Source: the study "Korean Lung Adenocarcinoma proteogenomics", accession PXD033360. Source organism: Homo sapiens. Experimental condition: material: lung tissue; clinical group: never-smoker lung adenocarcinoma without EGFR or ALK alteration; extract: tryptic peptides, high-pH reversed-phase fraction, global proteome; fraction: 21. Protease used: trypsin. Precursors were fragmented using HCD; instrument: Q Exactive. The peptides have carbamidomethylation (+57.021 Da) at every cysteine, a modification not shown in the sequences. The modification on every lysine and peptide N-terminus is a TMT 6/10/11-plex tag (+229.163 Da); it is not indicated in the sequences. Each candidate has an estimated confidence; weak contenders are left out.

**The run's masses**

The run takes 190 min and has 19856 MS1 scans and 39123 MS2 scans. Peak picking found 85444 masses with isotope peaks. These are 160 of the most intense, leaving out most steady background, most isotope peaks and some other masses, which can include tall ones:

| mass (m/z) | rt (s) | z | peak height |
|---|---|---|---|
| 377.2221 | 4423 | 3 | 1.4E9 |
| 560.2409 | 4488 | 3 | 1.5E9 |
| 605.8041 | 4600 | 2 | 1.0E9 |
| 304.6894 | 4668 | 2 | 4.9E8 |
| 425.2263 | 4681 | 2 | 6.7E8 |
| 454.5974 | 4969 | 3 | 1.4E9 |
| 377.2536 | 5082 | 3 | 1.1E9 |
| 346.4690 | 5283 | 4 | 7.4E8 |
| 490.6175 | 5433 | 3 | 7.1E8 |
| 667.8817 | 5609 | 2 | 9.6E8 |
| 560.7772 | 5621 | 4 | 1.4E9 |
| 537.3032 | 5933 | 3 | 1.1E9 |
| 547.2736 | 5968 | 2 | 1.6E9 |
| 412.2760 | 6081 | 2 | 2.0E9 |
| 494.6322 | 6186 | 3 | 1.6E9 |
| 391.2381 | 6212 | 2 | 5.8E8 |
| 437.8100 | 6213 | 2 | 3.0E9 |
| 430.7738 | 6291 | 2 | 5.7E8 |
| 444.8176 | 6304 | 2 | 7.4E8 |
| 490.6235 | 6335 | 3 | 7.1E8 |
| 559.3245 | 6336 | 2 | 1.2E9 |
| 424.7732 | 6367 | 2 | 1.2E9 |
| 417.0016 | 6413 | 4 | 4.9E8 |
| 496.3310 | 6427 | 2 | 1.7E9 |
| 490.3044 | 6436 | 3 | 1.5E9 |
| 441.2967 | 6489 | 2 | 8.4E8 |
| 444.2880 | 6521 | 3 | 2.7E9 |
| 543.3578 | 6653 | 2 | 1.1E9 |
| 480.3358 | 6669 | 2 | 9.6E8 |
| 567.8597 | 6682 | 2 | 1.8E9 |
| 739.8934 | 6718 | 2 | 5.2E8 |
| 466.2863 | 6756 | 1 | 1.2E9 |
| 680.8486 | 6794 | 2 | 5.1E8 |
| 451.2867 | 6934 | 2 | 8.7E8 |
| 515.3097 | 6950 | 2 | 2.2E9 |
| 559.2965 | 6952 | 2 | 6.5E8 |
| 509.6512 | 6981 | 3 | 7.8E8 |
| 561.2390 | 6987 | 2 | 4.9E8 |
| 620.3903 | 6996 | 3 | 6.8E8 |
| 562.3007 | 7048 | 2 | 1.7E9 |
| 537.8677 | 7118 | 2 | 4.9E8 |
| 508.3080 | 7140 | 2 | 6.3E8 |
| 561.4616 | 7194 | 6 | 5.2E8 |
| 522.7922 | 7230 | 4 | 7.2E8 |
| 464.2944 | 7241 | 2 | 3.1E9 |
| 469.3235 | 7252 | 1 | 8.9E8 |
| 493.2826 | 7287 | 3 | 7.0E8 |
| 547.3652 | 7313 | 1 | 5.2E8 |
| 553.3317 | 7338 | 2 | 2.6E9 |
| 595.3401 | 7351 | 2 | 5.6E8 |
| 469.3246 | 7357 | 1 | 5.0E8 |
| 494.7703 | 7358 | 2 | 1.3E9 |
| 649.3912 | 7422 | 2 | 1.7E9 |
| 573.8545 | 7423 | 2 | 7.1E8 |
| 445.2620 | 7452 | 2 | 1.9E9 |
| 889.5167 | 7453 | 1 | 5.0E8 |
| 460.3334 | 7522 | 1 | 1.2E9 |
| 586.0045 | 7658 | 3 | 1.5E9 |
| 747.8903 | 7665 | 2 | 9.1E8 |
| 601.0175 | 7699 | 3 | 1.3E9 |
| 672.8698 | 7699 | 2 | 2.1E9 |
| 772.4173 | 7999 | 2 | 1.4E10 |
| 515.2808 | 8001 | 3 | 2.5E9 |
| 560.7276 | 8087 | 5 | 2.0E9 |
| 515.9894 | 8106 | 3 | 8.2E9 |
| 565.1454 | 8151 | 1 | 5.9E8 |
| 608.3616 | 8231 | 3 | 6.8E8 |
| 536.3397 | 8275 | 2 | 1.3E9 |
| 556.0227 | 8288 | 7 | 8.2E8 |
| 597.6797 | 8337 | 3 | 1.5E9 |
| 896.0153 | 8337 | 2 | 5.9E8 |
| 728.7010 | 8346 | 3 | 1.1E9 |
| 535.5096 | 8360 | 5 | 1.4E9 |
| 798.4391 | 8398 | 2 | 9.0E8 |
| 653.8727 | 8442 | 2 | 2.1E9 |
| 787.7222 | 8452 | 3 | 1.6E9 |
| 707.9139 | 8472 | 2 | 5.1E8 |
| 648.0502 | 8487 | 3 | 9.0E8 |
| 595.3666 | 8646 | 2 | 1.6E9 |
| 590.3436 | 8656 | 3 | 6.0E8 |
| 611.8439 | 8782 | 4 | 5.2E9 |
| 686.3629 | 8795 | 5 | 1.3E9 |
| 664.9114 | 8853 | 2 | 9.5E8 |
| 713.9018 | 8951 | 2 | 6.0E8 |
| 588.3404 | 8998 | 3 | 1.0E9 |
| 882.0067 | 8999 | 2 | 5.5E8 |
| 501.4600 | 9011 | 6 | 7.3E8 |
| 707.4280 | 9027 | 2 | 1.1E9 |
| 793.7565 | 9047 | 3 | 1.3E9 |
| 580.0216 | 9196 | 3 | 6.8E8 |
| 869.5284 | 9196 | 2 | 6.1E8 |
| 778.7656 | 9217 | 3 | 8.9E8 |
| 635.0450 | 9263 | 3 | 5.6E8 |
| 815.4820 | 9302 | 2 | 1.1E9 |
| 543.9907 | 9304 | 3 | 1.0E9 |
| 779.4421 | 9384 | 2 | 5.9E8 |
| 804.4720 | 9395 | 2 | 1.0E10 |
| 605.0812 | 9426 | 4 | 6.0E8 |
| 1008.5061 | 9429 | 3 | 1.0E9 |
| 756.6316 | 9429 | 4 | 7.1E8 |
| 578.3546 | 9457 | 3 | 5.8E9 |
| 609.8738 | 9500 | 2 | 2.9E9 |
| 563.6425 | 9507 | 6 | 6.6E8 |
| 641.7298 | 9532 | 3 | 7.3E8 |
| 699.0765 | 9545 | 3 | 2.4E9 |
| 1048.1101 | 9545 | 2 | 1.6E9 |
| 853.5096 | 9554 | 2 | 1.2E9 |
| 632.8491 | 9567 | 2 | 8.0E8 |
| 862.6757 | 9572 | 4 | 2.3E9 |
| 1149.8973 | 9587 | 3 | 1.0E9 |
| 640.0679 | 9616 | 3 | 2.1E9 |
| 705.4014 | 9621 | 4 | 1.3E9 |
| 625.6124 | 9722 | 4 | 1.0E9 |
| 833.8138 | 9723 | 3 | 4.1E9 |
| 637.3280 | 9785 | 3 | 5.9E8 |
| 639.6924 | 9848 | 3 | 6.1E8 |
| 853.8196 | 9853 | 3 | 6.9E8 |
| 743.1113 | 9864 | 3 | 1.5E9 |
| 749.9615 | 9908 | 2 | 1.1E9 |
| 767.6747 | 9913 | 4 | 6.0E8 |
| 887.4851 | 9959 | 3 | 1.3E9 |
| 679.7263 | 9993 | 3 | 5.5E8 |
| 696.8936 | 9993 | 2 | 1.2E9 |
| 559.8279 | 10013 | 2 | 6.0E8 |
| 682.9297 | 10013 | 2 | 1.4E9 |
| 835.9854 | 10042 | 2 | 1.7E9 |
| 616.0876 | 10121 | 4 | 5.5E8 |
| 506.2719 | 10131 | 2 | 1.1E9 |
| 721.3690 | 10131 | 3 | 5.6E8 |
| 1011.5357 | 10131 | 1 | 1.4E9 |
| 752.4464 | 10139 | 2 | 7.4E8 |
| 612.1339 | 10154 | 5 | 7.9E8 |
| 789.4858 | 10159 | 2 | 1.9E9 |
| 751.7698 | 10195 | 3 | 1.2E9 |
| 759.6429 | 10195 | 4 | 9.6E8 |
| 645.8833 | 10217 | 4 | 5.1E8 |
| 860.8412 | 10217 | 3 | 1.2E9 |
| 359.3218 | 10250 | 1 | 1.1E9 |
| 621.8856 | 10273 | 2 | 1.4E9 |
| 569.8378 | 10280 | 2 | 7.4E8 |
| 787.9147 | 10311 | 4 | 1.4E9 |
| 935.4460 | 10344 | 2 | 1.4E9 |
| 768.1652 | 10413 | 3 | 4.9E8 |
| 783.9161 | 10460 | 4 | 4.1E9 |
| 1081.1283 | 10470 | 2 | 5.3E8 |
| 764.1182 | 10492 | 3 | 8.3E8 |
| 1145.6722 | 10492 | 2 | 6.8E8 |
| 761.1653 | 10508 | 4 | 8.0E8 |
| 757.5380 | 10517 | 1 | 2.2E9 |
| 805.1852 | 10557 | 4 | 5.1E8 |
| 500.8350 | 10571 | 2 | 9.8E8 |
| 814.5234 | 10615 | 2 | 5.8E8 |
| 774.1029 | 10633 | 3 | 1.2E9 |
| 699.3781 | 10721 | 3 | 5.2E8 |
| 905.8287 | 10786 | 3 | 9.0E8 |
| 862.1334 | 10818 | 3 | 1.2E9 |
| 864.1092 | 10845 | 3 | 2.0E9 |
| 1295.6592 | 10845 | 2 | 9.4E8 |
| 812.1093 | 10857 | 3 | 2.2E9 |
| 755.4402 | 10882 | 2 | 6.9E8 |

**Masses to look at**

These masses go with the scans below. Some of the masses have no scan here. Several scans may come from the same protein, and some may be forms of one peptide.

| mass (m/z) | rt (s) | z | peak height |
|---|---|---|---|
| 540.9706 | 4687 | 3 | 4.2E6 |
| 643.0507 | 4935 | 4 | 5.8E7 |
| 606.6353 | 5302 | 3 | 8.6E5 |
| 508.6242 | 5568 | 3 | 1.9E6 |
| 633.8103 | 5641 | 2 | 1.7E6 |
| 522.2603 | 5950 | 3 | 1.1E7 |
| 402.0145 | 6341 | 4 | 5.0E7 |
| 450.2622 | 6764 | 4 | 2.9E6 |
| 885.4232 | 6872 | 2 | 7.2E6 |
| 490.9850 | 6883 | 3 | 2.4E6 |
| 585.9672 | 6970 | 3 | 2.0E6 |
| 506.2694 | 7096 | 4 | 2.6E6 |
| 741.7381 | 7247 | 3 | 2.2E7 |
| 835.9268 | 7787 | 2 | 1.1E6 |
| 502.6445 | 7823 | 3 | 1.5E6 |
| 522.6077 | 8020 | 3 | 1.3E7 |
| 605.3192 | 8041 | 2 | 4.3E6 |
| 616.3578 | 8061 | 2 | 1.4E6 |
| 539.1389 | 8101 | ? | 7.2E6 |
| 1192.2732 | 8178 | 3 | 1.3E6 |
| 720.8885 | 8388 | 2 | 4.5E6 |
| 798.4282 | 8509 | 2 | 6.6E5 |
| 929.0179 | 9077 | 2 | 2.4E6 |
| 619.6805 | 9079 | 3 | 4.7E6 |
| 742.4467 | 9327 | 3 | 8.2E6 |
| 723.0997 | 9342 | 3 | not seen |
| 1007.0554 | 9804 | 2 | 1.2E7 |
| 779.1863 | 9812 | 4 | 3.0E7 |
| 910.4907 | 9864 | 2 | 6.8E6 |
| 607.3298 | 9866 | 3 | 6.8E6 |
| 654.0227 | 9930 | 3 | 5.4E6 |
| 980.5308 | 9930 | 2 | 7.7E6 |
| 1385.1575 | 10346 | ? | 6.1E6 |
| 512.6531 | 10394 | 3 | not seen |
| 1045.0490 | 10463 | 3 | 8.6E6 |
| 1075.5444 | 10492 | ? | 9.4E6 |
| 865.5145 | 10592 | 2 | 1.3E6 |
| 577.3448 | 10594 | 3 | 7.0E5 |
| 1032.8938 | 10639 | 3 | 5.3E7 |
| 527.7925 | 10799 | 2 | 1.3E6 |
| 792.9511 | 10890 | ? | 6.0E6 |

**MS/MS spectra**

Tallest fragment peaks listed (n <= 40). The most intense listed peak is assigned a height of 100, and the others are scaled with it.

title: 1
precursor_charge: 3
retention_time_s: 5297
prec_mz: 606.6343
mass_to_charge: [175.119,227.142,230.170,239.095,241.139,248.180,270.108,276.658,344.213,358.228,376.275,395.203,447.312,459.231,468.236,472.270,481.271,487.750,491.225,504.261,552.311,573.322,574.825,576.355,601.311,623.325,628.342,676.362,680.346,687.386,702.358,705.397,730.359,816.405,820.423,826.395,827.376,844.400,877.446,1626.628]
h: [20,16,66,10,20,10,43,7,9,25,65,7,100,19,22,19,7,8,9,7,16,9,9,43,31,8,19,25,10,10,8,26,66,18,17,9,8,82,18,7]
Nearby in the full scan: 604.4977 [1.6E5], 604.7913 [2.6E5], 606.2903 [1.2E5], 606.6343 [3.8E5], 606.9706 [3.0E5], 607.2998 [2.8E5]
Match: QNEENPGDEEAK
Confidence in the match: confident
Protein: Transcriptional regulator ATRX (ATRX, P46100)
Peaks accounted for: 376.275 y1, 447.312 y2, 576.355 y3, 705.397 y4, 820.423 y5, 877.446 y6, 487.750 y7++, 358.228 b1, 472.270 b2, 601.311 b3, 730.359 b4, 844.400 b5, 687.386 y4-H2O, 826.395 b5-H2O, 827.376 b5-NH3, 573.322 a3, 702.358 a4, 816.405 a5, 270.108 int(PGD), 230.170 whole tag

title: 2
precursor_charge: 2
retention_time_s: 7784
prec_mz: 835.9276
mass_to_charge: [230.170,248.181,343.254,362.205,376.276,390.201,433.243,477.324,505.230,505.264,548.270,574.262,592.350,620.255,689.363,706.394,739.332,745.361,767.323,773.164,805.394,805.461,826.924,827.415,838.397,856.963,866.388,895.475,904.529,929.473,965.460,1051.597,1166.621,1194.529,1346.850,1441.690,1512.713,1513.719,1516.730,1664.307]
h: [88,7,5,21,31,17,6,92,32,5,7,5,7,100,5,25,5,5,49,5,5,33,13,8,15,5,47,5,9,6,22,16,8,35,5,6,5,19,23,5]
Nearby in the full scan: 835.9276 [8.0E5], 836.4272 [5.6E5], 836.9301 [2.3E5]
Match: CDDFVVNDTK
Confidence in the match: confident
Protein: Ubiquitin carboxyl-terminal hydrolase 3 (USP3, Q9Y6I4)
Peaks accounted for: 376.276 y1, 477.324 y2, 592.350 y3, 706.394 y4, 805.461 y5, 904.529 y6, 1051.597 y7, 1166.621 y8, 390.201 b1, 505.230 b2, 620.255 b3, 767.323 b4, 866.388 b5, 965.460 b6, 1194.529 b8, 689.363 y4-NH3, 362.205 a1, 739.332 a4, 838.397 a5, 826.924 parent-H2O++, 827.415 parent-NH3++, 230.170 whole tag

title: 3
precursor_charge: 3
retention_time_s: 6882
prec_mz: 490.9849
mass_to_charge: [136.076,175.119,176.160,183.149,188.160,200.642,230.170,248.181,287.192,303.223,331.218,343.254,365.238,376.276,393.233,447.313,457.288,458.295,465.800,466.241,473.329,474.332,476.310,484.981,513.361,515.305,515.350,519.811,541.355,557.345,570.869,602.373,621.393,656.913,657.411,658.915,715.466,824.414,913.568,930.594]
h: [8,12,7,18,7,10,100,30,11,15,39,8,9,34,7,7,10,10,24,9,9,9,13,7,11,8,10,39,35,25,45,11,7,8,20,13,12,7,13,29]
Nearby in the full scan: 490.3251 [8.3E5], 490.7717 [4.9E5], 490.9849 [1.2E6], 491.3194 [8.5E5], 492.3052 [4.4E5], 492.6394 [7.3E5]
Match: TPIPTSLRK
Confidence in the match: probable
Protein: Large ribosomal subunit protein uL14m (MRPL14, Q6P1L8)
Peaks accounted for: 376.276 y1, 930.594 y6, 465.800 y6++, 570.869 y8++, 331.218 b1, 541.355 b3, 515.350 y2-NH3, 715.466 y4-NH3, 913.568 y6-NH3, 457.288 y6-NH3++, 303.223 a1, 513.361 a3, 484.981 parent-H2O+++, 230.170 whole tag

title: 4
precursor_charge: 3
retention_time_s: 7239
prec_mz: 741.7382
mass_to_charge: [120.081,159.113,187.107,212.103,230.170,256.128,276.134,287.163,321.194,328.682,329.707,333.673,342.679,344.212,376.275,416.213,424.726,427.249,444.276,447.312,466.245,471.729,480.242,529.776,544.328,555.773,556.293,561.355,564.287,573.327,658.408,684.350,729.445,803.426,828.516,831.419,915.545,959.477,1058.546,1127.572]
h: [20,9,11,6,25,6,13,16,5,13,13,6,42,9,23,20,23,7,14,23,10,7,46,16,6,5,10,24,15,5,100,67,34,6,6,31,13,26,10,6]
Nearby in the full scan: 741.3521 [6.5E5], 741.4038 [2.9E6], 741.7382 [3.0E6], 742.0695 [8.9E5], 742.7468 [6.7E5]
Match: NM[Oxidation]EQFQVSVSVAPNAK
Confidence in the match: probable
Protein: Inter-alpha-trypsin inhibitor heavy chain H4 (ITIH4, Q14624)
Peaks accounted for: 376.275 y1, 447.312 y2, 561.355 y3, 658.408 y4, 329.707 y4++, 729.445 y5, 828.516 y6, 915.545 y7, 344.212 b1, 544.328 y3-NH3, 321.194 y4-NH3++, 427.249 b2-CH4SO, 556.293 b3-CH4SO, 684.350 b4-CH4SO, 831.419 b5-CH4SO, 959.477 b6-CH4SO, 1058.546 b7-CH4SO, 120.081 immonium F, 230.170 whole tag

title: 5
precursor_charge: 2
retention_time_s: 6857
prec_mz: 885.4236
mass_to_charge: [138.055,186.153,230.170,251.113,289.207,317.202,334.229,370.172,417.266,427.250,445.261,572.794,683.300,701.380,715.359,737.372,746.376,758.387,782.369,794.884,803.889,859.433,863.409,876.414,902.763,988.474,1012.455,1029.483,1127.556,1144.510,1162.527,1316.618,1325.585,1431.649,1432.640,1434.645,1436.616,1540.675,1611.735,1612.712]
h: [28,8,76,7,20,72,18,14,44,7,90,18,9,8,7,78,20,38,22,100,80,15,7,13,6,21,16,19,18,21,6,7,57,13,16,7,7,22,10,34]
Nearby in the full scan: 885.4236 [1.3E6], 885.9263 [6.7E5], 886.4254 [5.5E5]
Match: SQPSETERLTDDY
Confidence in the match: confident
Protein: Integrin alpha-3 (ITGA3, P26006)
Peaks accounted for: 782.369 y6, 1012.455 y8, 1325.585 y11, 317.202 b1, 445.261 b2, 758.387 b5, 859.433 b6, 988.474 b7, 572.794 b8++, 737.372 b11++, 794.884 b12++, 1436.616 y12-NH3, 427.250 b2-H2O, 1127.556 b8-NH3, 289.207 a1, 417.266 a2, 876.414 parent-H2O++, 230.170 whole tag

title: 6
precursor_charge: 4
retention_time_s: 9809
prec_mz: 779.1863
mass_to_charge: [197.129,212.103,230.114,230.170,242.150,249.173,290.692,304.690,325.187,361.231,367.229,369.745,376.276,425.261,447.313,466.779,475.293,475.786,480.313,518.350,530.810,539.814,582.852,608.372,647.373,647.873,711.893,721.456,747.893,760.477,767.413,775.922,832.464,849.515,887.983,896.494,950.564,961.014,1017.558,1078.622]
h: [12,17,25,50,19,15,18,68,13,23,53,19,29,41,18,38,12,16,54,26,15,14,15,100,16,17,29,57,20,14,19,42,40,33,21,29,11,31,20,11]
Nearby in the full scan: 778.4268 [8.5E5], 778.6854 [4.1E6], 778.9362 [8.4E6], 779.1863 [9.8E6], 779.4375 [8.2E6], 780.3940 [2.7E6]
Match: HLQLQTQLEQLQEETFRLEAAK isolated at M+2
Confidence in the match: confident
Protein: Protein Hook homolog 3 (HOOK3, Q86VS8)
Peaks accounted for: 376.276 y1, 447.313 y2, 518.350 y3, 760.477 y5, 582.852 y8++, 647.373 y9++, 711.893 y10++, 775.922 y11++, 832.464 y12++, 896.494 y13++, 961.014 y14++, 1017.558 y15++, 367.229 b1, 480.313 b2, 608.372 b3, 304.690 b3++, 721.456 b4, 361.231 b4++, 849.515 b5, 425.261 b5++, 950.564 b6, 475.786 b6++, 1078.622 b7, 539.814 b7++, 767.413 y11-NH3++, 887.983 y13-NH3++, 466.779 b6-H2O++, 530.810 b7-H2O++, 212.103 int(QT-H2O), 230.114 int(QT), 242.150 int(LQ), 230.170 whole tag, 647.873 y9++ 13C

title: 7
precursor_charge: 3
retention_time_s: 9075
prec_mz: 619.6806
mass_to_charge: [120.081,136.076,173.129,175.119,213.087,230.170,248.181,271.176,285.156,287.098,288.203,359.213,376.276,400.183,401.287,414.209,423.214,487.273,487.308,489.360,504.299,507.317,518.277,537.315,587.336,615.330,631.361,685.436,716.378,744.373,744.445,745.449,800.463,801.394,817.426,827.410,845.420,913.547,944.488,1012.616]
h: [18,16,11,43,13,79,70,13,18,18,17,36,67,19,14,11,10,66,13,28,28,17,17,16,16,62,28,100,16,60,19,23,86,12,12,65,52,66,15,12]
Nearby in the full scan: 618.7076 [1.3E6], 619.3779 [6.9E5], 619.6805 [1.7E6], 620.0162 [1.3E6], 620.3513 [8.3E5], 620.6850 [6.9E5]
Match: EQQETVLDGNLIIR
Confidence in the match: confident
Protein: Inter-alpha-trypsin inhibitor heavy chain H4 (ITIH4, Q14624)
Peaks accounted for: 175.119 y1, 288.203 y2, 401.287 y3, 685.436 y6, 800.463 y7, 913.547 y8, 1012.616 y9, 359.213 b1, 487.273 b2, 615.330 b3, 744.373 b4, 845.420 b5, 944.488 b6, 271.176 y2-NH3, 827.410 b5-H2O, 587.336 a3, 716.378 a4, 817.426 a5, 285.156 int(GNL), 287.098 int(DGN), 400.183 int(LDGN), 230.170 whole tag

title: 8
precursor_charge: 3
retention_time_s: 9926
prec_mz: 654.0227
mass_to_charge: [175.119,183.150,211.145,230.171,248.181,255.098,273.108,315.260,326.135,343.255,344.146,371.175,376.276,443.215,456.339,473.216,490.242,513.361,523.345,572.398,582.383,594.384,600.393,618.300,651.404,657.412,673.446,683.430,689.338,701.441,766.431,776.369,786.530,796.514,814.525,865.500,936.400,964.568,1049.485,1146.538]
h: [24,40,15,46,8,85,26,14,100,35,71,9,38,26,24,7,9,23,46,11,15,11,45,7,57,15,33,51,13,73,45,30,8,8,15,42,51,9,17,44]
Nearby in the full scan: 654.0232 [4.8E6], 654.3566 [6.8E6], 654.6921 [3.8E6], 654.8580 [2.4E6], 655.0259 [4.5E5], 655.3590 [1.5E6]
Match: LLGSTIPLCSAQWER
Confidence in the match: confident
Protein: Carnitine O-palmitoyltransferase 1, liver isoform (CPT1A, P50416)
Peaks accounted for: 175.119 y1, 490.242 y3, 618.300 y4, 689.338 y5, 776.369 y6, 936.400 y7, 1049.485 y8, 1146.538 y9, 343.255 b1, 456.339 b2, 513.361 b3, 600.393 b4, 701.441 b5, 814.525 b6, 473.216 y3-NH3, 582.383 b4-H2O, 683.430 b5-H2O, 796.514 b6-H2O, 315.260 a1, 572.398 a4, 673.446 a5, 786.530 a6, 183.150 int(IP-CO), 211.145 int(IP), 371.175 int(PLC), 230.171 whole tag

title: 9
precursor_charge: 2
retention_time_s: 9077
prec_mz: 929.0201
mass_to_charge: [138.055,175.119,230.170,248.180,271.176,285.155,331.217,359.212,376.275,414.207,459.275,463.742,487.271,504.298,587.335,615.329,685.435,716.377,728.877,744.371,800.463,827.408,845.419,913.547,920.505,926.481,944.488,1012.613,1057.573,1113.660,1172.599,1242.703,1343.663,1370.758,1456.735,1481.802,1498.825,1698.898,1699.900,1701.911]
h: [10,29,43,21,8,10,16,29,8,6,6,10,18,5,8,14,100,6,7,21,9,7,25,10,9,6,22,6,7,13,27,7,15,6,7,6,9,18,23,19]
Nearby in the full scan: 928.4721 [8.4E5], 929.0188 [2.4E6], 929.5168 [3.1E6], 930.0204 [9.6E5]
Same neutral mass as scan 7, in a different charge state and at about the same time. Recurring here: scan 7's b4, b5, b6, y1, y6, y7, y8 and y9.
Match: EQQETVLDGNLIIR
Confidence in the match: confident
Protein: Inter-alpha-trypsin inhibitor heavy chain H4 (ITIH4, Q14624)
Peaks accounted for: 175.119 y1, 685.435 y6, 800.463 y7, 913.547 y8, 1012.613 y9, 1113.660 y10, 1242.703 y11, 1370.758 y12, 1498.825 y13, 359.212 b1, 487.271 b2, 615.329 b3, 744.371 b4, 845.419 b5, 944.488 b6, 1057.573 b7, 1172.599 b8, 1343.663 b10, 1456.735 b11, 271.176 y2-NH3, 1481.802 y13-NH3, 827.408 b5-H2O, 926.481 b6-H2O, 331.217 a1, 459.275 a2, 587.335 a3, 716.377 a4, 920.505 parent-NH3++, 285.155 int(GNL), 230.170 whole tag

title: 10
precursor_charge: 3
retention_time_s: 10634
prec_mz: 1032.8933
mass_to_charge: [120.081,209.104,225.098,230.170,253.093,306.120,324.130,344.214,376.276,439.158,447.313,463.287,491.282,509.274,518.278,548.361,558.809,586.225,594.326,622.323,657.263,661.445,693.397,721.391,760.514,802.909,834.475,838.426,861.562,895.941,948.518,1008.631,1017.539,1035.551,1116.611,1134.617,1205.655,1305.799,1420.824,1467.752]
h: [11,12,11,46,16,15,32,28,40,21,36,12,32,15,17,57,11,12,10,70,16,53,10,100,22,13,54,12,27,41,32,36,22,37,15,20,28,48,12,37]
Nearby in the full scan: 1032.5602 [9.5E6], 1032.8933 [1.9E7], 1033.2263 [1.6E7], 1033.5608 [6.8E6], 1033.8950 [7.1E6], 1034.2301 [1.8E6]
Match: NFMVINSVAFDHADPSIFTVLTAK isolated at M+1
Confidence in the match: confident
Protein: Homogentisate 1,2-dioxygenase (HGD, Q93099)
Peaks accounted for: 376.276 y1, 447.313 y2, 548.361 y3, 661.445 y4, 760.514 y5, 861.562 y6, 1008.631 y7, 1305.799 y10, 1420.824 y11, 344.214 b1, 491.282 b2, 622.323 b3, 721.391 b4, 834.475 b5, 948.518 b6, 1035.551 b7, 1134.617 b8, 1205.655 b9, 1467.752 b11, 802.909 b12++, 838.426 b13++, 895.941 b14++, 1017.539 b7-H2O, 1116.611 b8-H2O, 463.287 a2, 594.326 a3, 693.397 a4, 209.104 int(HA), 225.098 int(DH-CO), 253.093 int(DH), 324.130 int(DHA), 439.158 int(DHAD), 120.081 immonium F, 230.170 whole tag

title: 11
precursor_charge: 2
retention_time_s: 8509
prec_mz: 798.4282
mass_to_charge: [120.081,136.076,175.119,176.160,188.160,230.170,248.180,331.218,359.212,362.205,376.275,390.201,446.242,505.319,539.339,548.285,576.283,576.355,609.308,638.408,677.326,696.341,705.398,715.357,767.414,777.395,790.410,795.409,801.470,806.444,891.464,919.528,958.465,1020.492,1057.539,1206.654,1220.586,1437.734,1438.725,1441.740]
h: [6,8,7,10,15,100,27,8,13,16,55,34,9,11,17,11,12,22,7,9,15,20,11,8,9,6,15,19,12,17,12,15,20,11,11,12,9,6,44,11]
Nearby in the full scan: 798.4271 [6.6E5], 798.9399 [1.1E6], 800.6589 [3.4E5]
Match: CWTLTEAEK
Confidence in the match: confident
Protein: Cell cycle progression protein 1 (CCPG1, Q9ULG6)
Peaks accounted for: 376.275 y1, 505.319 y2, 576.355 y3, 705.398 y4, 806.444 y5, 919.528 y6, 1206.654 y8, 390.201 b1, 576.283 b2, 677.326 b3, 790.410 b4, 891.464 b5, 1020.492 b6, 1220.586 b8, 362.205 a1, 548.285 a2, 230.170 whole tag

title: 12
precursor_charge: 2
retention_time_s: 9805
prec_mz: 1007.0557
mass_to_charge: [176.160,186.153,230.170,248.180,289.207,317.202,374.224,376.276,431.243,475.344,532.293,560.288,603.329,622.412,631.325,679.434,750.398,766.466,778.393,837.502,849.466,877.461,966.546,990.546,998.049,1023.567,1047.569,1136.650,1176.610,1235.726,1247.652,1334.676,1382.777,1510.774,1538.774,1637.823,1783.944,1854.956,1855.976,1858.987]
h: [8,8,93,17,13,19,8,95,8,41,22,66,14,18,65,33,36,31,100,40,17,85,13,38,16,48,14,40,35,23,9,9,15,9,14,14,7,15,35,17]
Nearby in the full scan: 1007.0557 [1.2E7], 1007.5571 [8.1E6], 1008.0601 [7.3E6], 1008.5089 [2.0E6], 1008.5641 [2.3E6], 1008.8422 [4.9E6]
Match: SGGEAFVLGEASGFVK
Confidence in the match: confident
Protein: Sorting nexin-18 (SNX18, Q96RF0)
Peaks accounted for: 376.276 y1, 475.344 y2, 622.412 y3, 679.434 y4, 766.466 y5, 837.502 y6, 966.546 y7, 1023.567 y8, 1136.650 y9, 1235.726 y10, 1382.777 y11, 317.202 b1, 374.224 b2, 431.243 b3, 560.288 b4, 631.325 b5, 778.393 b6, 877.461 b7, 990.546 b8, 1047.569 b9, 1176.610 b10, 1247.652 b11, 1334.676 b12, 1538.774 b14, 1637.823 b15, 289.207 a1, 532.293 a4, 603.329 a5, 750.398 a6, 849.466 a7, 1510.774 a14, 998.049 parent-H2O++, 230.170 whole tag

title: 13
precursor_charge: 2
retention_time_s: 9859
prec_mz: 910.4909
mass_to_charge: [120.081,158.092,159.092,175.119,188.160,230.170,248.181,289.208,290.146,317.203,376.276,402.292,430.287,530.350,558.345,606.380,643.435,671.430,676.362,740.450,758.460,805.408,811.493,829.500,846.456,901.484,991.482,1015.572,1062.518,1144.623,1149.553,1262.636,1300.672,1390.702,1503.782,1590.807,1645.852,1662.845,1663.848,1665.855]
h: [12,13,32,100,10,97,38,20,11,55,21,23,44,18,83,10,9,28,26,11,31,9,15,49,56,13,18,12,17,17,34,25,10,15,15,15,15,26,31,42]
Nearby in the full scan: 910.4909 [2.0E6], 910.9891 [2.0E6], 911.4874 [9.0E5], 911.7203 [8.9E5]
Match: SLQLSAWESSIVDR
Confidence in the match: confident
Protein: MAP7 domain-containing protein 1 (MAP7D1, Q3KQU3)
Peaks accounted for: 175.119 y1, 290.146 y2, 676.362 y6, 805.408 y7, 991.482 y8, 1062.518 y9, 1149.553 y10, 1262.636 y11, 1390.702 y12, 1503.782 y13, 317.203 b1, 430.287 b2, 558.345 b3, 671.430 b4, 758.460 b5, 829.500 b6, 1015.572 b7, 1144.623 b8, 1645.852 b13, 158.092 y1-NH3, 740.450 b5-H2O, 811.493 b6-H2O, 1300.672 b10-H2O, 289.208 a1, 402.292 a2, 530.350 a3, 643.435 a4, 901.484 parent-H2O++, 159.092 immonium W, 230.170 whole tag

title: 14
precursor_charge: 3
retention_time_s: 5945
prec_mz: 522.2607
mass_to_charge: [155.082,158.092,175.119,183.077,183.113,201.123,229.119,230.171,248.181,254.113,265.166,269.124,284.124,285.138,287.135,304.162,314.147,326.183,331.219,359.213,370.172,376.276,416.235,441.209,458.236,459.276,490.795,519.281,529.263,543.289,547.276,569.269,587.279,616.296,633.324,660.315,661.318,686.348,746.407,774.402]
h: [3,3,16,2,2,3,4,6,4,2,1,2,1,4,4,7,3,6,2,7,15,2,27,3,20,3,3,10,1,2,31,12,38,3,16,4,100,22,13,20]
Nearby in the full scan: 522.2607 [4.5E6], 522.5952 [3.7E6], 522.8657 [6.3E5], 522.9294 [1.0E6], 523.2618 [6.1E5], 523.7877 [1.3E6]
Match: no reliable match

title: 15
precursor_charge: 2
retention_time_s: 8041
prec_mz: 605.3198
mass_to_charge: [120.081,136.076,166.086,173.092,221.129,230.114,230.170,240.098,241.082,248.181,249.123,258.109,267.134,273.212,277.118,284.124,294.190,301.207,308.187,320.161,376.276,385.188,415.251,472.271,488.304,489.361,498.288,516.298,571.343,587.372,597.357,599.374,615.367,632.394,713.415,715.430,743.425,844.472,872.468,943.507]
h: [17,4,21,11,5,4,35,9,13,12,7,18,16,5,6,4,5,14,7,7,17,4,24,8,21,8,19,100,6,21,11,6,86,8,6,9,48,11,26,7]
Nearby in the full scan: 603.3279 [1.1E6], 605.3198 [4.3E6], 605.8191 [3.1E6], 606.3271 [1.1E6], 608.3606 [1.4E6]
Match: ANTVQEATF
Confidence in the match: confident
Protein: Inter-alpha-trypsin inhibitor heavy chain H4 (ITIH4, Q14624)
Peaks accounted for: 166.086 y1, 267.134 y2, 301.207 b1, 415.251 b2, 516.298 b3, 615.367 b4, 743.425 b5, 872.468 b6, 943.507 b7, 249.123 y2-H2O, 320.161 y3-H2O, 498.288 b3-H2O, 597.357 b4-H2O, 273.212 a1, 488.304 a3, 587.372 a4, 715.430 a5, 844.472 a6, 173.092 int(AT), 230.114 int(QE-CO), 240.098 int(QE-H2O), 258.109 int(QE), 120.081 immonium F, 230.170 whole tag

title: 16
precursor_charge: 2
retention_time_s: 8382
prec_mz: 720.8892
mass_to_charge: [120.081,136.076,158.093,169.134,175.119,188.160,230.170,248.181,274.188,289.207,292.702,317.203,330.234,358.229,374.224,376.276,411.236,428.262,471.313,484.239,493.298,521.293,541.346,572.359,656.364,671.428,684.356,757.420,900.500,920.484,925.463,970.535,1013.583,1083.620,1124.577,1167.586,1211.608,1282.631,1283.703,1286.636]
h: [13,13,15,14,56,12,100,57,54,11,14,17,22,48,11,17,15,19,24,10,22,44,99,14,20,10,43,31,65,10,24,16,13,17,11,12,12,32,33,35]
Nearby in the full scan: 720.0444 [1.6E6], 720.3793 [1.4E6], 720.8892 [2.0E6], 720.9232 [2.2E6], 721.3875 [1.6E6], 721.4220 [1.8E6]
Match: SGFYPGSIEVR
Confidence in the match: confident
Protein: HLA class II histocompatibility antigen, DRB1 beta chain (HLA-DRB1, P01911) (or a close relative)
Peaks accounted for: 175.119 y1, 274.188 y2, 757.420 y7, 920.484 y8, 1124.577 y10, 317.203 b1, 374.224 b2, 521.293 b3, 684.356 b4, 925.463 b7, 1167.586 b9, 158.093 y1-NH3, 289.207 a1, 493.298 a3, 656.364 a4, 484.239 int(PGSIE), 120.081 immonium F, 136.076 immonium Y, 230.170 whole tag

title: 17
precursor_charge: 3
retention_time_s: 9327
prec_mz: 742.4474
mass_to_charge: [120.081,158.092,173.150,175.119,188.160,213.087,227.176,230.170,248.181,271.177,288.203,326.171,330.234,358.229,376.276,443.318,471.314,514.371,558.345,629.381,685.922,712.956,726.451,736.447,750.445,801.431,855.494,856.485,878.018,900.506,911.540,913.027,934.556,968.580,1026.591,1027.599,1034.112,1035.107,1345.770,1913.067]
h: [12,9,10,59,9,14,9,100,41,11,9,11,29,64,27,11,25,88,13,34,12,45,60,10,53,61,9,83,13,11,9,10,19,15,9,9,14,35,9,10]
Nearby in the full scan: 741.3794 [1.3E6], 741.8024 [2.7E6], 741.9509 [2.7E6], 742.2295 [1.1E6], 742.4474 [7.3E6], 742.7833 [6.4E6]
Match: QISQDVKLEPDILLR
Confidence in the match: confident
Protein: AMP deaminase 2 (AMPD2, Q01433)
Peaks accounted for: 175.119 y1, 288.203 y2, 514.371 y4, 726.451 y6, 855.494 y7, 968.580 y8, 712.956 y10++, 878.018 y13++, 934.556 y14++, 358.229 b1, 471.314 b2, 558.345 b3, 801.431 b5, 900.506 b6, 629.381 b7++, 685.922 b8++, 750.445 b9++, 856.485 b11++, 913.027 b12++, 158.092 y1-NH3, 271.177 y2-NH3, 330.234 a1, 443.318 a2, 736.447 parent-H2O+++, 213.087 int(PD), 227.176 int(IL), 326.171 int(PDI), 230.170 whole tag

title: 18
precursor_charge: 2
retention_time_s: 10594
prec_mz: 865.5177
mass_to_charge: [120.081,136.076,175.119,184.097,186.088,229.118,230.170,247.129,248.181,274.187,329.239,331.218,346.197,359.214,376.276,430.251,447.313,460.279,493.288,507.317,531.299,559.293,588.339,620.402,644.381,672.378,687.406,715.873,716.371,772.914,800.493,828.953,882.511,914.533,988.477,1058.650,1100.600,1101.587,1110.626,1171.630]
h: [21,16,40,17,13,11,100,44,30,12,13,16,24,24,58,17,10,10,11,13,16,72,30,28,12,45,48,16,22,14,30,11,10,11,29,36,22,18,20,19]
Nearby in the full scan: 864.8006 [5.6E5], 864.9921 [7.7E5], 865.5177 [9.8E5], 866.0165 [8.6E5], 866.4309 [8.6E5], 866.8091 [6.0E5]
Match: EAELPLLDLMK
Confidence in the match: probable
Protein: E1A-binding protein p400 (EP400, Q96L91)
Peaks accounted for: 376.276 y1, 507.317 y2, 620.402 y3, 1058.650 y7, 359.214 b1, 430.251 b2, 559.293 b3, 672.378 b4, 882.511 b6, 1110.626 b8, 331.218 a1, 531.299 a3, 644.381 a4, 230.170 whole tag

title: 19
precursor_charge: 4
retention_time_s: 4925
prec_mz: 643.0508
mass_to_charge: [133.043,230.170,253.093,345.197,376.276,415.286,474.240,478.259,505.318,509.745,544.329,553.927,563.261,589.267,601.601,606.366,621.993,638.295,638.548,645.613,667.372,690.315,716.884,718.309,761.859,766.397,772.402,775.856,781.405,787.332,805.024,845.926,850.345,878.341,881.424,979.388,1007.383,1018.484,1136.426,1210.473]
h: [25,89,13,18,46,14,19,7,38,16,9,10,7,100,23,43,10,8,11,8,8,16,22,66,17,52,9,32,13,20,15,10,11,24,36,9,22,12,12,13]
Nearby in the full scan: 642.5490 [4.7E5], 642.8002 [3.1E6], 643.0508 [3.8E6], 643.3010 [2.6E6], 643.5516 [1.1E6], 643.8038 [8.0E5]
Match: no peptide assigned

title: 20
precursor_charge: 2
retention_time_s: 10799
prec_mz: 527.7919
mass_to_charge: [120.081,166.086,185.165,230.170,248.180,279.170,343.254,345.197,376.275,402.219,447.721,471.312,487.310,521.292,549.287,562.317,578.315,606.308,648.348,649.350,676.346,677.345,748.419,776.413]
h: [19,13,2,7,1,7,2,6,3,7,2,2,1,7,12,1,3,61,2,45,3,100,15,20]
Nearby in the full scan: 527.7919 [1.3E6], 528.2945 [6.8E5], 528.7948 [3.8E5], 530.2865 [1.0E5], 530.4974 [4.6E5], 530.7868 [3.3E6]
Match: DGFGAVLF
Confidence in the match: confident
Protein: Unconventional myosin-Ig (MYO1G, B0I1T2)
Peaks accounted for: 166.086 y1, 279.170 y2, 345.197 b1, 402.219 b2, 549.287 b3, 606.308 b4, 677.345 b5, 776.413 b6, 521.292 a3, 578.315 a4, 649.350 a5, 748.419 a6, 120.081 immonium F, 230.170 whole tag

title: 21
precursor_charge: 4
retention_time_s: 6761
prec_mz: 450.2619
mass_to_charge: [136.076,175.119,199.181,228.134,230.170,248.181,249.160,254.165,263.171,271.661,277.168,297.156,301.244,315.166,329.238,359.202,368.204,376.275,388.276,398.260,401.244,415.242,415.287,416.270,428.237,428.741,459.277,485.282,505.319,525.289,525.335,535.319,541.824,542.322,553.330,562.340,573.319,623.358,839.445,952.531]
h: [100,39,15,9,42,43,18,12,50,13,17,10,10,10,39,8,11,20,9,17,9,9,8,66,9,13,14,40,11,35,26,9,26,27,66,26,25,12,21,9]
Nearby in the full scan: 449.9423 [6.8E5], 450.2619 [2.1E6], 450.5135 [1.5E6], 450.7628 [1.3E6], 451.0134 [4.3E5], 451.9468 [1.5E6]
Match: VSHYIINSLPNRR
Confidence in the match: confident
Protein: Crk-like protein (CRKL, P46109)
Peaks accounted for: 175.119 y1, 271.661 y4++, 428.741 y7++, 485.282 y8++, 541.824 y9++, 623.358 y10++, 368.204 y12++++, 329.238 b1, 416.270 b2, 553.330 b3, 277.168 b3++, 415.242 b5++, 428.237 y3-NH3, 525.289 y4-NH3, 839.445 y7-NH3, 952.531 y8-NH3, 398.260 b2-H2O, 535.319 b3-H2O, 301.244 a1, 388.276 a2, 525.335 a3, 228.134 int(IN), 297.156 int(INS-H2O), 315.166 int(INS), 136.076 immonium Y, 230.170 whole tag, 542.322 y9++ 13C

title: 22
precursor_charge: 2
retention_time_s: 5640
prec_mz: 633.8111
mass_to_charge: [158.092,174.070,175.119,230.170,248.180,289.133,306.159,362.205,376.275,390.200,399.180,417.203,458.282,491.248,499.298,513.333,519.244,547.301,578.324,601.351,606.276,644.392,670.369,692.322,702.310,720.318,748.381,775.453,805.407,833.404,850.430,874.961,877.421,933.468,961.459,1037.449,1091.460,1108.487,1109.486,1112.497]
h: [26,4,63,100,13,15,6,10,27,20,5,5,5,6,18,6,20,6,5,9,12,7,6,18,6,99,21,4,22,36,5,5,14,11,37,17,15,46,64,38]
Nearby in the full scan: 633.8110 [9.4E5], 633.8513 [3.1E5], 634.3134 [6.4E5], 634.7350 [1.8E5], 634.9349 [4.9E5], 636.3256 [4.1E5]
Match: CESNLQMR
Confidence in the match: confident
Protein: Integrin alpha-3 (ITGA3, P26006)
Peaks accounted for: 175.119 y1, 306.159 y2, 547.301 y4, 748.381 y6, 877.421 y7, 390.200 b1, 519.244 b2, 606.276 b3, 720.318 b4, 833.404 b5, 961.459 b6, 158.092 y1-NH3, 289.133 y2-NH3, 702.310 b4-H2O, 362.205 a1, 491.248 a2, 692.322 a4, 805.407 a5, 933.468 a6, 230.170 whole tag

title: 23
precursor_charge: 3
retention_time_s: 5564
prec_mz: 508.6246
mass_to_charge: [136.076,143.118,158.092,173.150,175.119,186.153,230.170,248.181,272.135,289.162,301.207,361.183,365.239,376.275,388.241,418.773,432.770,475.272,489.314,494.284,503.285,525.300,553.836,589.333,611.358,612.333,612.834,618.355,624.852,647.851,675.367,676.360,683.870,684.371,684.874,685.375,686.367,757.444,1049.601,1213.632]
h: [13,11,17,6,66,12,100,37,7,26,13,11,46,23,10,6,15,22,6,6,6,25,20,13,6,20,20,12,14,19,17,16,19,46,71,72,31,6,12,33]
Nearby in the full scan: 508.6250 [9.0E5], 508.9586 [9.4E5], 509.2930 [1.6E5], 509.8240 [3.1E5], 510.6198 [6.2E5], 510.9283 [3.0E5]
Match: YNKIEENR
Confidence in the match: confident
Protein: Extracellular matrix protein 2 (ECM2, O94769)
Peaks accounted for: 175.119 y1, 289.162 y2, 432.770 b3++, 489.314 b4++, 553.836 b5++, 618.355 b6++, 158.092 y1-NH3, 272.135 y2-NH3, 365.239 a1, 136.076 immonium Y, 230.170 whole tag

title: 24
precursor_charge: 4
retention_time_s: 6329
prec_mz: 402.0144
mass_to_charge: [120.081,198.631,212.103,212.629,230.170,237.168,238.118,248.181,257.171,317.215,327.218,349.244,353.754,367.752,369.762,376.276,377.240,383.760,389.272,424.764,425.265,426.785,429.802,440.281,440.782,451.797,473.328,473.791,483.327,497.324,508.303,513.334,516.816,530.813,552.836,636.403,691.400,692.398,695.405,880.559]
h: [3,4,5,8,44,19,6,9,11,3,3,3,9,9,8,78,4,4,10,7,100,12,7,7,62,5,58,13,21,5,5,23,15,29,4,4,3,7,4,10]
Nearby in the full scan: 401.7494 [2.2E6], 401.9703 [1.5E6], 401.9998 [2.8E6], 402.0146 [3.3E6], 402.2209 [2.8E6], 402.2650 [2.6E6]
Match: ARPVINIVHK
Confidence in the match: confident
Protein: Integrin alpha-3 (ITGA3, P26006)
Peaks accounted for: 376.276 y1, 513.334 y2, 257.171 y2++, 327.218 b4++, 383.760 b5++, 880.559 b6, 440.782 b6++, 497.324 b7++, 440.281 b2-NH3, 636.403 b4-NH3, 230.170 whole tag

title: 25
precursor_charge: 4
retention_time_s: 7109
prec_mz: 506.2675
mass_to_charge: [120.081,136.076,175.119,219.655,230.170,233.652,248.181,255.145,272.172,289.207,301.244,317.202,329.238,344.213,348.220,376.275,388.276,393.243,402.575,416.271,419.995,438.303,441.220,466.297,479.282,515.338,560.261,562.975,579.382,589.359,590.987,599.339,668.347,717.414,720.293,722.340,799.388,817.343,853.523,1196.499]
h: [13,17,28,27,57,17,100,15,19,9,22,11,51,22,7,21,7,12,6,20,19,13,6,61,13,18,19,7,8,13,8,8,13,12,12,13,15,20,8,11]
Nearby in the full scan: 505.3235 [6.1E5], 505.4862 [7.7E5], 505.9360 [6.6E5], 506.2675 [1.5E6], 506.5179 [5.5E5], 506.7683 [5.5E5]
Match: not identified

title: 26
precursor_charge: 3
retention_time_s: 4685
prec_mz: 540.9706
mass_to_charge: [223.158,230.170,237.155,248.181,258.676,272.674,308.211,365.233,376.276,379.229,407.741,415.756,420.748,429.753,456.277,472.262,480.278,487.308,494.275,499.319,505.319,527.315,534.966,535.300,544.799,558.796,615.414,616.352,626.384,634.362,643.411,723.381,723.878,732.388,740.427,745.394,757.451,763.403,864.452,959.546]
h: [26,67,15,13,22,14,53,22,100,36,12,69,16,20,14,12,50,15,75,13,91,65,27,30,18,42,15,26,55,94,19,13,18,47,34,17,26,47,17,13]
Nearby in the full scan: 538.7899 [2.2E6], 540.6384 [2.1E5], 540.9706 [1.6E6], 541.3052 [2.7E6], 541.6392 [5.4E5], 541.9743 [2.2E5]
Match: RSAVNTEEEK
Confidence in the match: confident
Protein: Alpha-mannosidase 2 (MAN2A1, Q16706)
Peaks accounted for: 376.276 y1, 505.319 y2, 634.362 y3, 763.403 y4, 864.452 y5, 237.155 b2++, 272.674 b3++, 643.411 b4, 757.451 b5, 379.229 b5++, 429.753 b6++, 494.275 b7++, 558.796 b8++, 487.308 y2-H2O, 616.352 y3-H2O, 745.394 y4-H2O, 456.277 b2-NH3, 527.315 b3-NH3, 626.384 b4-NH3, 740.427 b5-NH3, 420.748 b6-H2O++, 615.414 a4, 534.966 parent-H2O+++, 535.300 parent-NH3+++, 230.170 whole tag

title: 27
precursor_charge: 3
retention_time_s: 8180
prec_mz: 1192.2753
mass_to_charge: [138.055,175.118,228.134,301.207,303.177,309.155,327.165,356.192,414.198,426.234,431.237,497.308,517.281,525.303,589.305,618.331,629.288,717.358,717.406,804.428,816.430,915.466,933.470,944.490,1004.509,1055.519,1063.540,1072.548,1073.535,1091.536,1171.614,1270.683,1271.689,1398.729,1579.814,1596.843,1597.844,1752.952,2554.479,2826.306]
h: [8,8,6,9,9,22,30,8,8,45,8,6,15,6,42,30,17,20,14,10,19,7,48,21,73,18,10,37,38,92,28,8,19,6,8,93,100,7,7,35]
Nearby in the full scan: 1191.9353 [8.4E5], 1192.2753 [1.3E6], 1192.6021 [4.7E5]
Match: ASETVSEASPGSTASQTGVPTQVVQQVQGTQQR isolated at M+2
Confidence in the match: confident
Protein: MHC class II regulatory factor RFX1 (RFX1, P22670)
Peaks accounted for: 175.118 y1, 303.177 y2, 431.237 y3, 589.305 y5, 717.358 y6, 816.430 y7, 944.490 y8, 1072.548 y9, 1171.614 y10, 1270.683 y11, 1596.843 y14, 301.207 b1, 517.281 b3, 618.331 b4, 804.428 b6, 933.470 b7, 1004.509 b8, 1091.536 b9, 1055.519 y9-NH3, 1579.814 y14-NH3, 915.466 b7-H2O, 1073.535 b9-H2O, 1063.540 a9, 228.134 int(QV), 309.155 int(PTQ-H2O), 327.165 int(PTQ), 356.192 int(VQQ), 414.198 int(PGSTA), 426.234 int(VPTQ), 525.303 int(PTQVV), 1271.689 y11 13C, 1597.844 y14 13C

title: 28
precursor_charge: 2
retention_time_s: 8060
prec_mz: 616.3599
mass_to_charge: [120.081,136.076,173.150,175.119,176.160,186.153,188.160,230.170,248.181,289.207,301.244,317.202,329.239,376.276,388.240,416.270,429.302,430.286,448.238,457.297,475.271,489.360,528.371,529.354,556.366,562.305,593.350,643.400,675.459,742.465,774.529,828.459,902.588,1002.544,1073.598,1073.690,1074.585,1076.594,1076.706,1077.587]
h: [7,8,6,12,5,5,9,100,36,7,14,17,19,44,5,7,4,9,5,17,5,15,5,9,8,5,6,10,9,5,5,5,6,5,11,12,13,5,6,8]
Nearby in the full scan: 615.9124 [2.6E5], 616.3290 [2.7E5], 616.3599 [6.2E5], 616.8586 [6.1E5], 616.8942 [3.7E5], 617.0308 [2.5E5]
Match: SASSFFK
Confidence in the match: confident
Protein: 40S small subunit processome assembly factor 1 (FSAF1, Q8NDD1)
Peaks accounted for: 376.276 y1, 317.202 b1, 388.240 b2, 475.271 b3, 562.305 b4, 289.207 a1, 120.081 immonium F, 230.170 whole tag
Probably mixed in: VQVSVLK (2+), giving 457.297 b2, 489.360 y2, 556.366 b3, 643.400 b4, 675.459 y4, 742.465 b5, 774.529 y5, 902.588 y6

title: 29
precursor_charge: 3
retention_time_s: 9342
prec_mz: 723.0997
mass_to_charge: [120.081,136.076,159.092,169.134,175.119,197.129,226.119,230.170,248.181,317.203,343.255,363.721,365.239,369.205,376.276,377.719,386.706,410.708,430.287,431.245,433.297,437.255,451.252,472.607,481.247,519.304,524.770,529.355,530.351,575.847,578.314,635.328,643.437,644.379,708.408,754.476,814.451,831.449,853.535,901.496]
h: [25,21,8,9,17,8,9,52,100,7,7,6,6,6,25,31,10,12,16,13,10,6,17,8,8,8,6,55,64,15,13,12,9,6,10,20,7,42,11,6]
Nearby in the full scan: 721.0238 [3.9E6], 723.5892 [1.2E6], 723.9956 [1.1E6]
Match: SLVPQVSQATGVQLPGK
Confidence in the match: confident
Protein: E1A-binding protein p400 (EP400, Q96L91)
Peaks accounted for: 376.276 y1, 433.297 y2, 530.351 y3, 643.437 y4, 317.203 b1, 430.287 b2, 529.355 b3, 853.535 b6, 230.170 whole tag

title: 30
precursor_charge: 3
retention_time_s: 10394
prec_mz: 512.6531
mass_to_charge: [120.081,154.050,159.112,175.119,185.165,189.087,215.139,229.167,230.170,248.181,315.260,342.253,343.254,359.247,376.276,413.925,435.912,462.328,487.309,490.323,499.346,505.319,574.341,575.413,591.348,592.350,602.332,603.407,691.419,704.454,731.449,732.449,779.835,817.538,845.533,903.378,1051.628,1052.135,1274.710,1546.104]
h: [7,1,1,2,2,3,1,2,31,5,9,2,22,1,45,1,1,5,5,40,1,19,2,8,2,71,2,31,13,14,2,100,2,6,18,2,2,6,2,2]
Match: LFLEIVSEK
Confidence in the match: confident
Protein: Monoacylglycerol lipase ABHD6 (ABHD6, Q9BV23)
Peaks accounted for: 376.276 y1, 505.319 y2, 592.350 y3, 691.419 y4, 343.254 b1, 490.323 b2, 603.407 b3, 732.449 b4, 845.533 b5, 359.247 y1-NH3, 487.309 y2-H2O, 574.341 y3-H2O, 315.260 a1, 462.328 a2, 575.413 a3, 704.454 a4, 817.538 a5, 120.081 immonium F, 230.170 whole tag

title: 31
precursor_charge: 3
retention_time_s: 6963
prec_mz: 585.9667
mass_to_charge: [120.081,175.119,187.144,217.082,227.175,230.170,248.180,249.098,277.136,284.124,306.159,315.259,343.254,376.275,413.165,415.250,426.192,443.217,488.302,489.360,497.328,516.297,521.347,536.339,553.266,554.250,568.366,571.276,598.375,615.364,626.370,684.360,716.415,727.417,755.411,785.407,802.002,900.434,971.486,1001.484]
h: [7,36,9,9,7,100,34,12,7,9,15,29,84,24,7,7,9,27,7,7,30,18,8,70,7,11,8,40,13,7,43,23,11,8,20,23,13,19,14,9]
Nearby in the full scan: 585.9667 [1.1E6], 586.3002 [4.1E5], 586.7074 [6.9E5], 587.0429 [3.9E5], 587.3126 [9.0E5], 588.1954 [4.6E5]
Match: IPGEETDTIQHMR
Confidence in the match: confident
Protein: Carnitine O-palmitoyltransferase 1, liver isoform (CPT1A, P50416)
Peaks accounted for: 175.119 y1, 306.159 y2, 443.217 y3, 571.276 y4, 684.360 y5, 785.407 y6, 900.434 y7, 1001.484 y8, 343.254 b1, 497.328 b3, 626.370 b4, 755.411 b5, 971.486 b7, 426.192 y3-NH3, 553.266 y4-H2O, 554.250 y4-NH3, 315.259 a1, 598.375 a4, 727.417 a5, 217.082 int(TD), 284.124 int(PGE), 413.165 int(PGEE), 230.170 whole tag

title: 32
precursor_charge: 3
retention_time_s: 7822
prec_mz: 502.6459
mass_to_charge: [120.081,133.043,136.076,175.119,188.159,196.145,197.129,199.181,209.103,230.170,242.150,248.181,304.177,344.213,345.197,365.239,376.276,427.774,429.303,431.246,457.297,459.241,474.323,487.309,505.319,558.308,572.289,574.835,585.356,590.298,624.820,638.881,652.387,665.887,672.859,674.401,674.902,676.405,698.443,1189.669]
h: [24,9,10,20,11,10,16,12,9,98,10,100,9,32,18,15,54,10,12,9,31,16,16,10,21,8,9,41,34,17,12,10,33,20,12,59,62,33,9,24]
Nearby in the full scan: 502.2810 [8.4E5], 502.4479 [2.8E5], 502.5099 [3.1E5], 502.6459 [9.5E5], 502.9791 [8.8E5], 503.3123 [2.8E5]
Match: NLQLRFEK
Confidence in the match: confident
Protein: Unconventional myosin-Ig (MYO1G, B0I1T2)
Peaks accounted for: 376.276 y1, 505.319 y2, 652.387 y3, 344.213 b1, 457.297 b2, 585.356 b3, 698.443 b4, 427.774 b5++, 487.309 y2-H2O, 429.303 a2, 120.081 immonium F, 230.170 whole tag

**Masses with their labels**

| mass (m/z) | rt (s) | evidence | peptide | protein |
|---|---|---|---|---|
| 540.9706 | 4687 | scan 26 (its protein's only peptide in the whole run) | RSAVNTEEEK | MAN2A1 (rests on one peptide) |
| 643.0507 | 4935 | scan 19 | unknown | - |
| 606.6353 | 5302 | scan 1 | QNEENPGDEEAK | ATRX |
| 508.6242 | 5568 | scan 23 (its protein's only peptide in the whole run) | YNKIEENR | ECM2 (rests on one peptide) |
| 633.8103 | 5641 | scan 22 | CESNLQMR | ITGA3 |
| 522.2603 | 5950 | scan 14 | unknown | - |
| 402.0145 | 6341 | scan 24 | ARPVINIVHK | ITGA3 |
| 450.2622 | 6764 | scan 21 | VSHYIINSLPNRR | CRKL |
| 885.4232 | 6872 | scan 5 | SQPSETERLTDDY | ITGA3 |
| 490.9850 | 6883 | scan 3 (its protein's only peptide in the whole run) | TPIPTSLRK | MRPL14 (rests on one peptide) |
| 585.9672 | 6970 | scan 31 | IPGEETDTIQHMR | CPT1A |
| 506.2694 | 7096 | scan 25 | unknown | - |
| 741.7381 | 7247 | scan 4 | NM[Oxidation]EQFQVSVSVAPNAK | ITIH4 |
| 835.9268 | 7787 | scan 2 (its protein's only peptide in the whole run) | CDDFVVNDTK | USP3 (rests on one peptide) |
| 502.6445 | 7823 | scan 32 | NLQLRFEK | MYO1G |
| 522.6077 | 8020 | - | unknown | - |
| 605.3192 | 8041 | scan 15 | ANTVQEATF | ITIH4 |
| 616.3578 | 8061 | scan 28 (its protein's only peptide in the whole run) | SASSFFK | FSAF1 (rests on one peptide) |
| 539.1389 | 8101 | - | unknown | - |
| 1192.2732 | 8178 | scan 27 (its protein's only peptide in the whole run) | ASETVSEASPGSTASQTGVPTQVVQQVQGTQQR isolated at M+2 | RFX1 (rests on one peptide) |
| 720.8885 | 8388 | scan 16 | SGFYPGSIEVR | HLA-DRB1 (or a close relative) |
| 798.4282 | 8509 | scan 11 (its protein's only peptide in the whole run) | CWTLTEAEK | CCPG1 (rests on one peptide) |
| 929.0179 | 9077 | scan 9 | EQQETVLDGNLIIR | ITIH4 |
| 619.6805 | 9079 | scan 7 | EQQETVLDGNLIIR | ITIH4 |
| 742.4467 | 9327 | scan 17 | QISQDVKLEPDILLR | AMPD2 |
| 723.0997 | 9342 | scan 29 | SLVPQVSQATGVQLPGK | EP400 |
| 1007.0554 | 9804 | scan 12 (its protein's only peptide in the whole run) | SGGEAFVLGEASGFVK | SNX18 (rests on one peptide) |
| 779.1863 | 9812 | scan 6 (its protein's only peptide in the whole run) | HLQLQTQLEQLQEETFRLEAAK isolated at M+2 | HOOK3 (rests on one peptide) |
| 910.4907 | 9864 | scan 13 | SLQLSAWESSIVDR | MAP7D1 |
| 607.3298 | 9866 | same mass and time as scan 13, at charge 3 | SLQLSAWESSIVDR | MAP7D1 |
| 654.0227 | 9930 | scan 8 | LLGSTIPLCSAQWER | CPT1A |
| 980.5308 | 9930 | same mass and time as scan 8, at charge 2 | LLGSTIPLCSAQWER | CPT1A |
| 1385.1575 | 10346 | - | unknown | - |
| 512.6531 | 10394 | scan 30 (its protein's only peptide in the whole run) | LFLEIVSEK | ABHD6 (rests on one peptide) |
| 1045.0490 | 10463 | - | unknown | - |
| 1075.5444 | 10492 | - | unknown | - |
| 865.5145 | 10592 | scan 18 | EAELPLLDLMK | EP400 |
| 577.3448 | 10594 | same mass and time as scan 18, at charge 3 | EAELPLLDLMK | EP400 |
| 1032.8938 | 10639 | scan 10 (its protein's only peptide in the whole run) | NFMVINSVAFDHADPSIFTVLTAK isolated at M+1 | HGD (rests on one peptide) |
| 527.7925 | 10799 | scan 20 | DGFGAVLF | MYO1G |
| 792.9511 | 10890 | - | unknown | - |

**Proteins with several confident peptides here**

- Scans 4, 7, 9 and 15: 3 peptides of Inter-alpha-trypsin inhibitor heavy chain H4 (ITIH4, Q14624). These scans cover residues 61-69, 124-139 and 227-240 of its 930 residues.
- Scans 5, 22 and 24: 3 peptides of Integrin alpha-3 (ITGA3, P26006). These scans cover residues 462-471, 621-628 and 1039-1051 of its 1051 residues.
- Scans 8 and 31: 2 peptides of Carnitine O-palmitoyltransferase 1, liver isoform (CPT1A, P50416). These scans cover residues 296-310 and 317-329 of its 773 residues.
- Scans 18 and 29: 2 peptides of E1A-binding protein p400 (EP400, Q96L91). These scans cover residues 978-988 and 2728-2744 of its 3159 residues.
- Scans 20 and 32: 2 peptides of Unconventional myosin-Ig (MYO1G, B0I1T2). These scans cover residues 28-35 and 864-871 of its 1018 residues.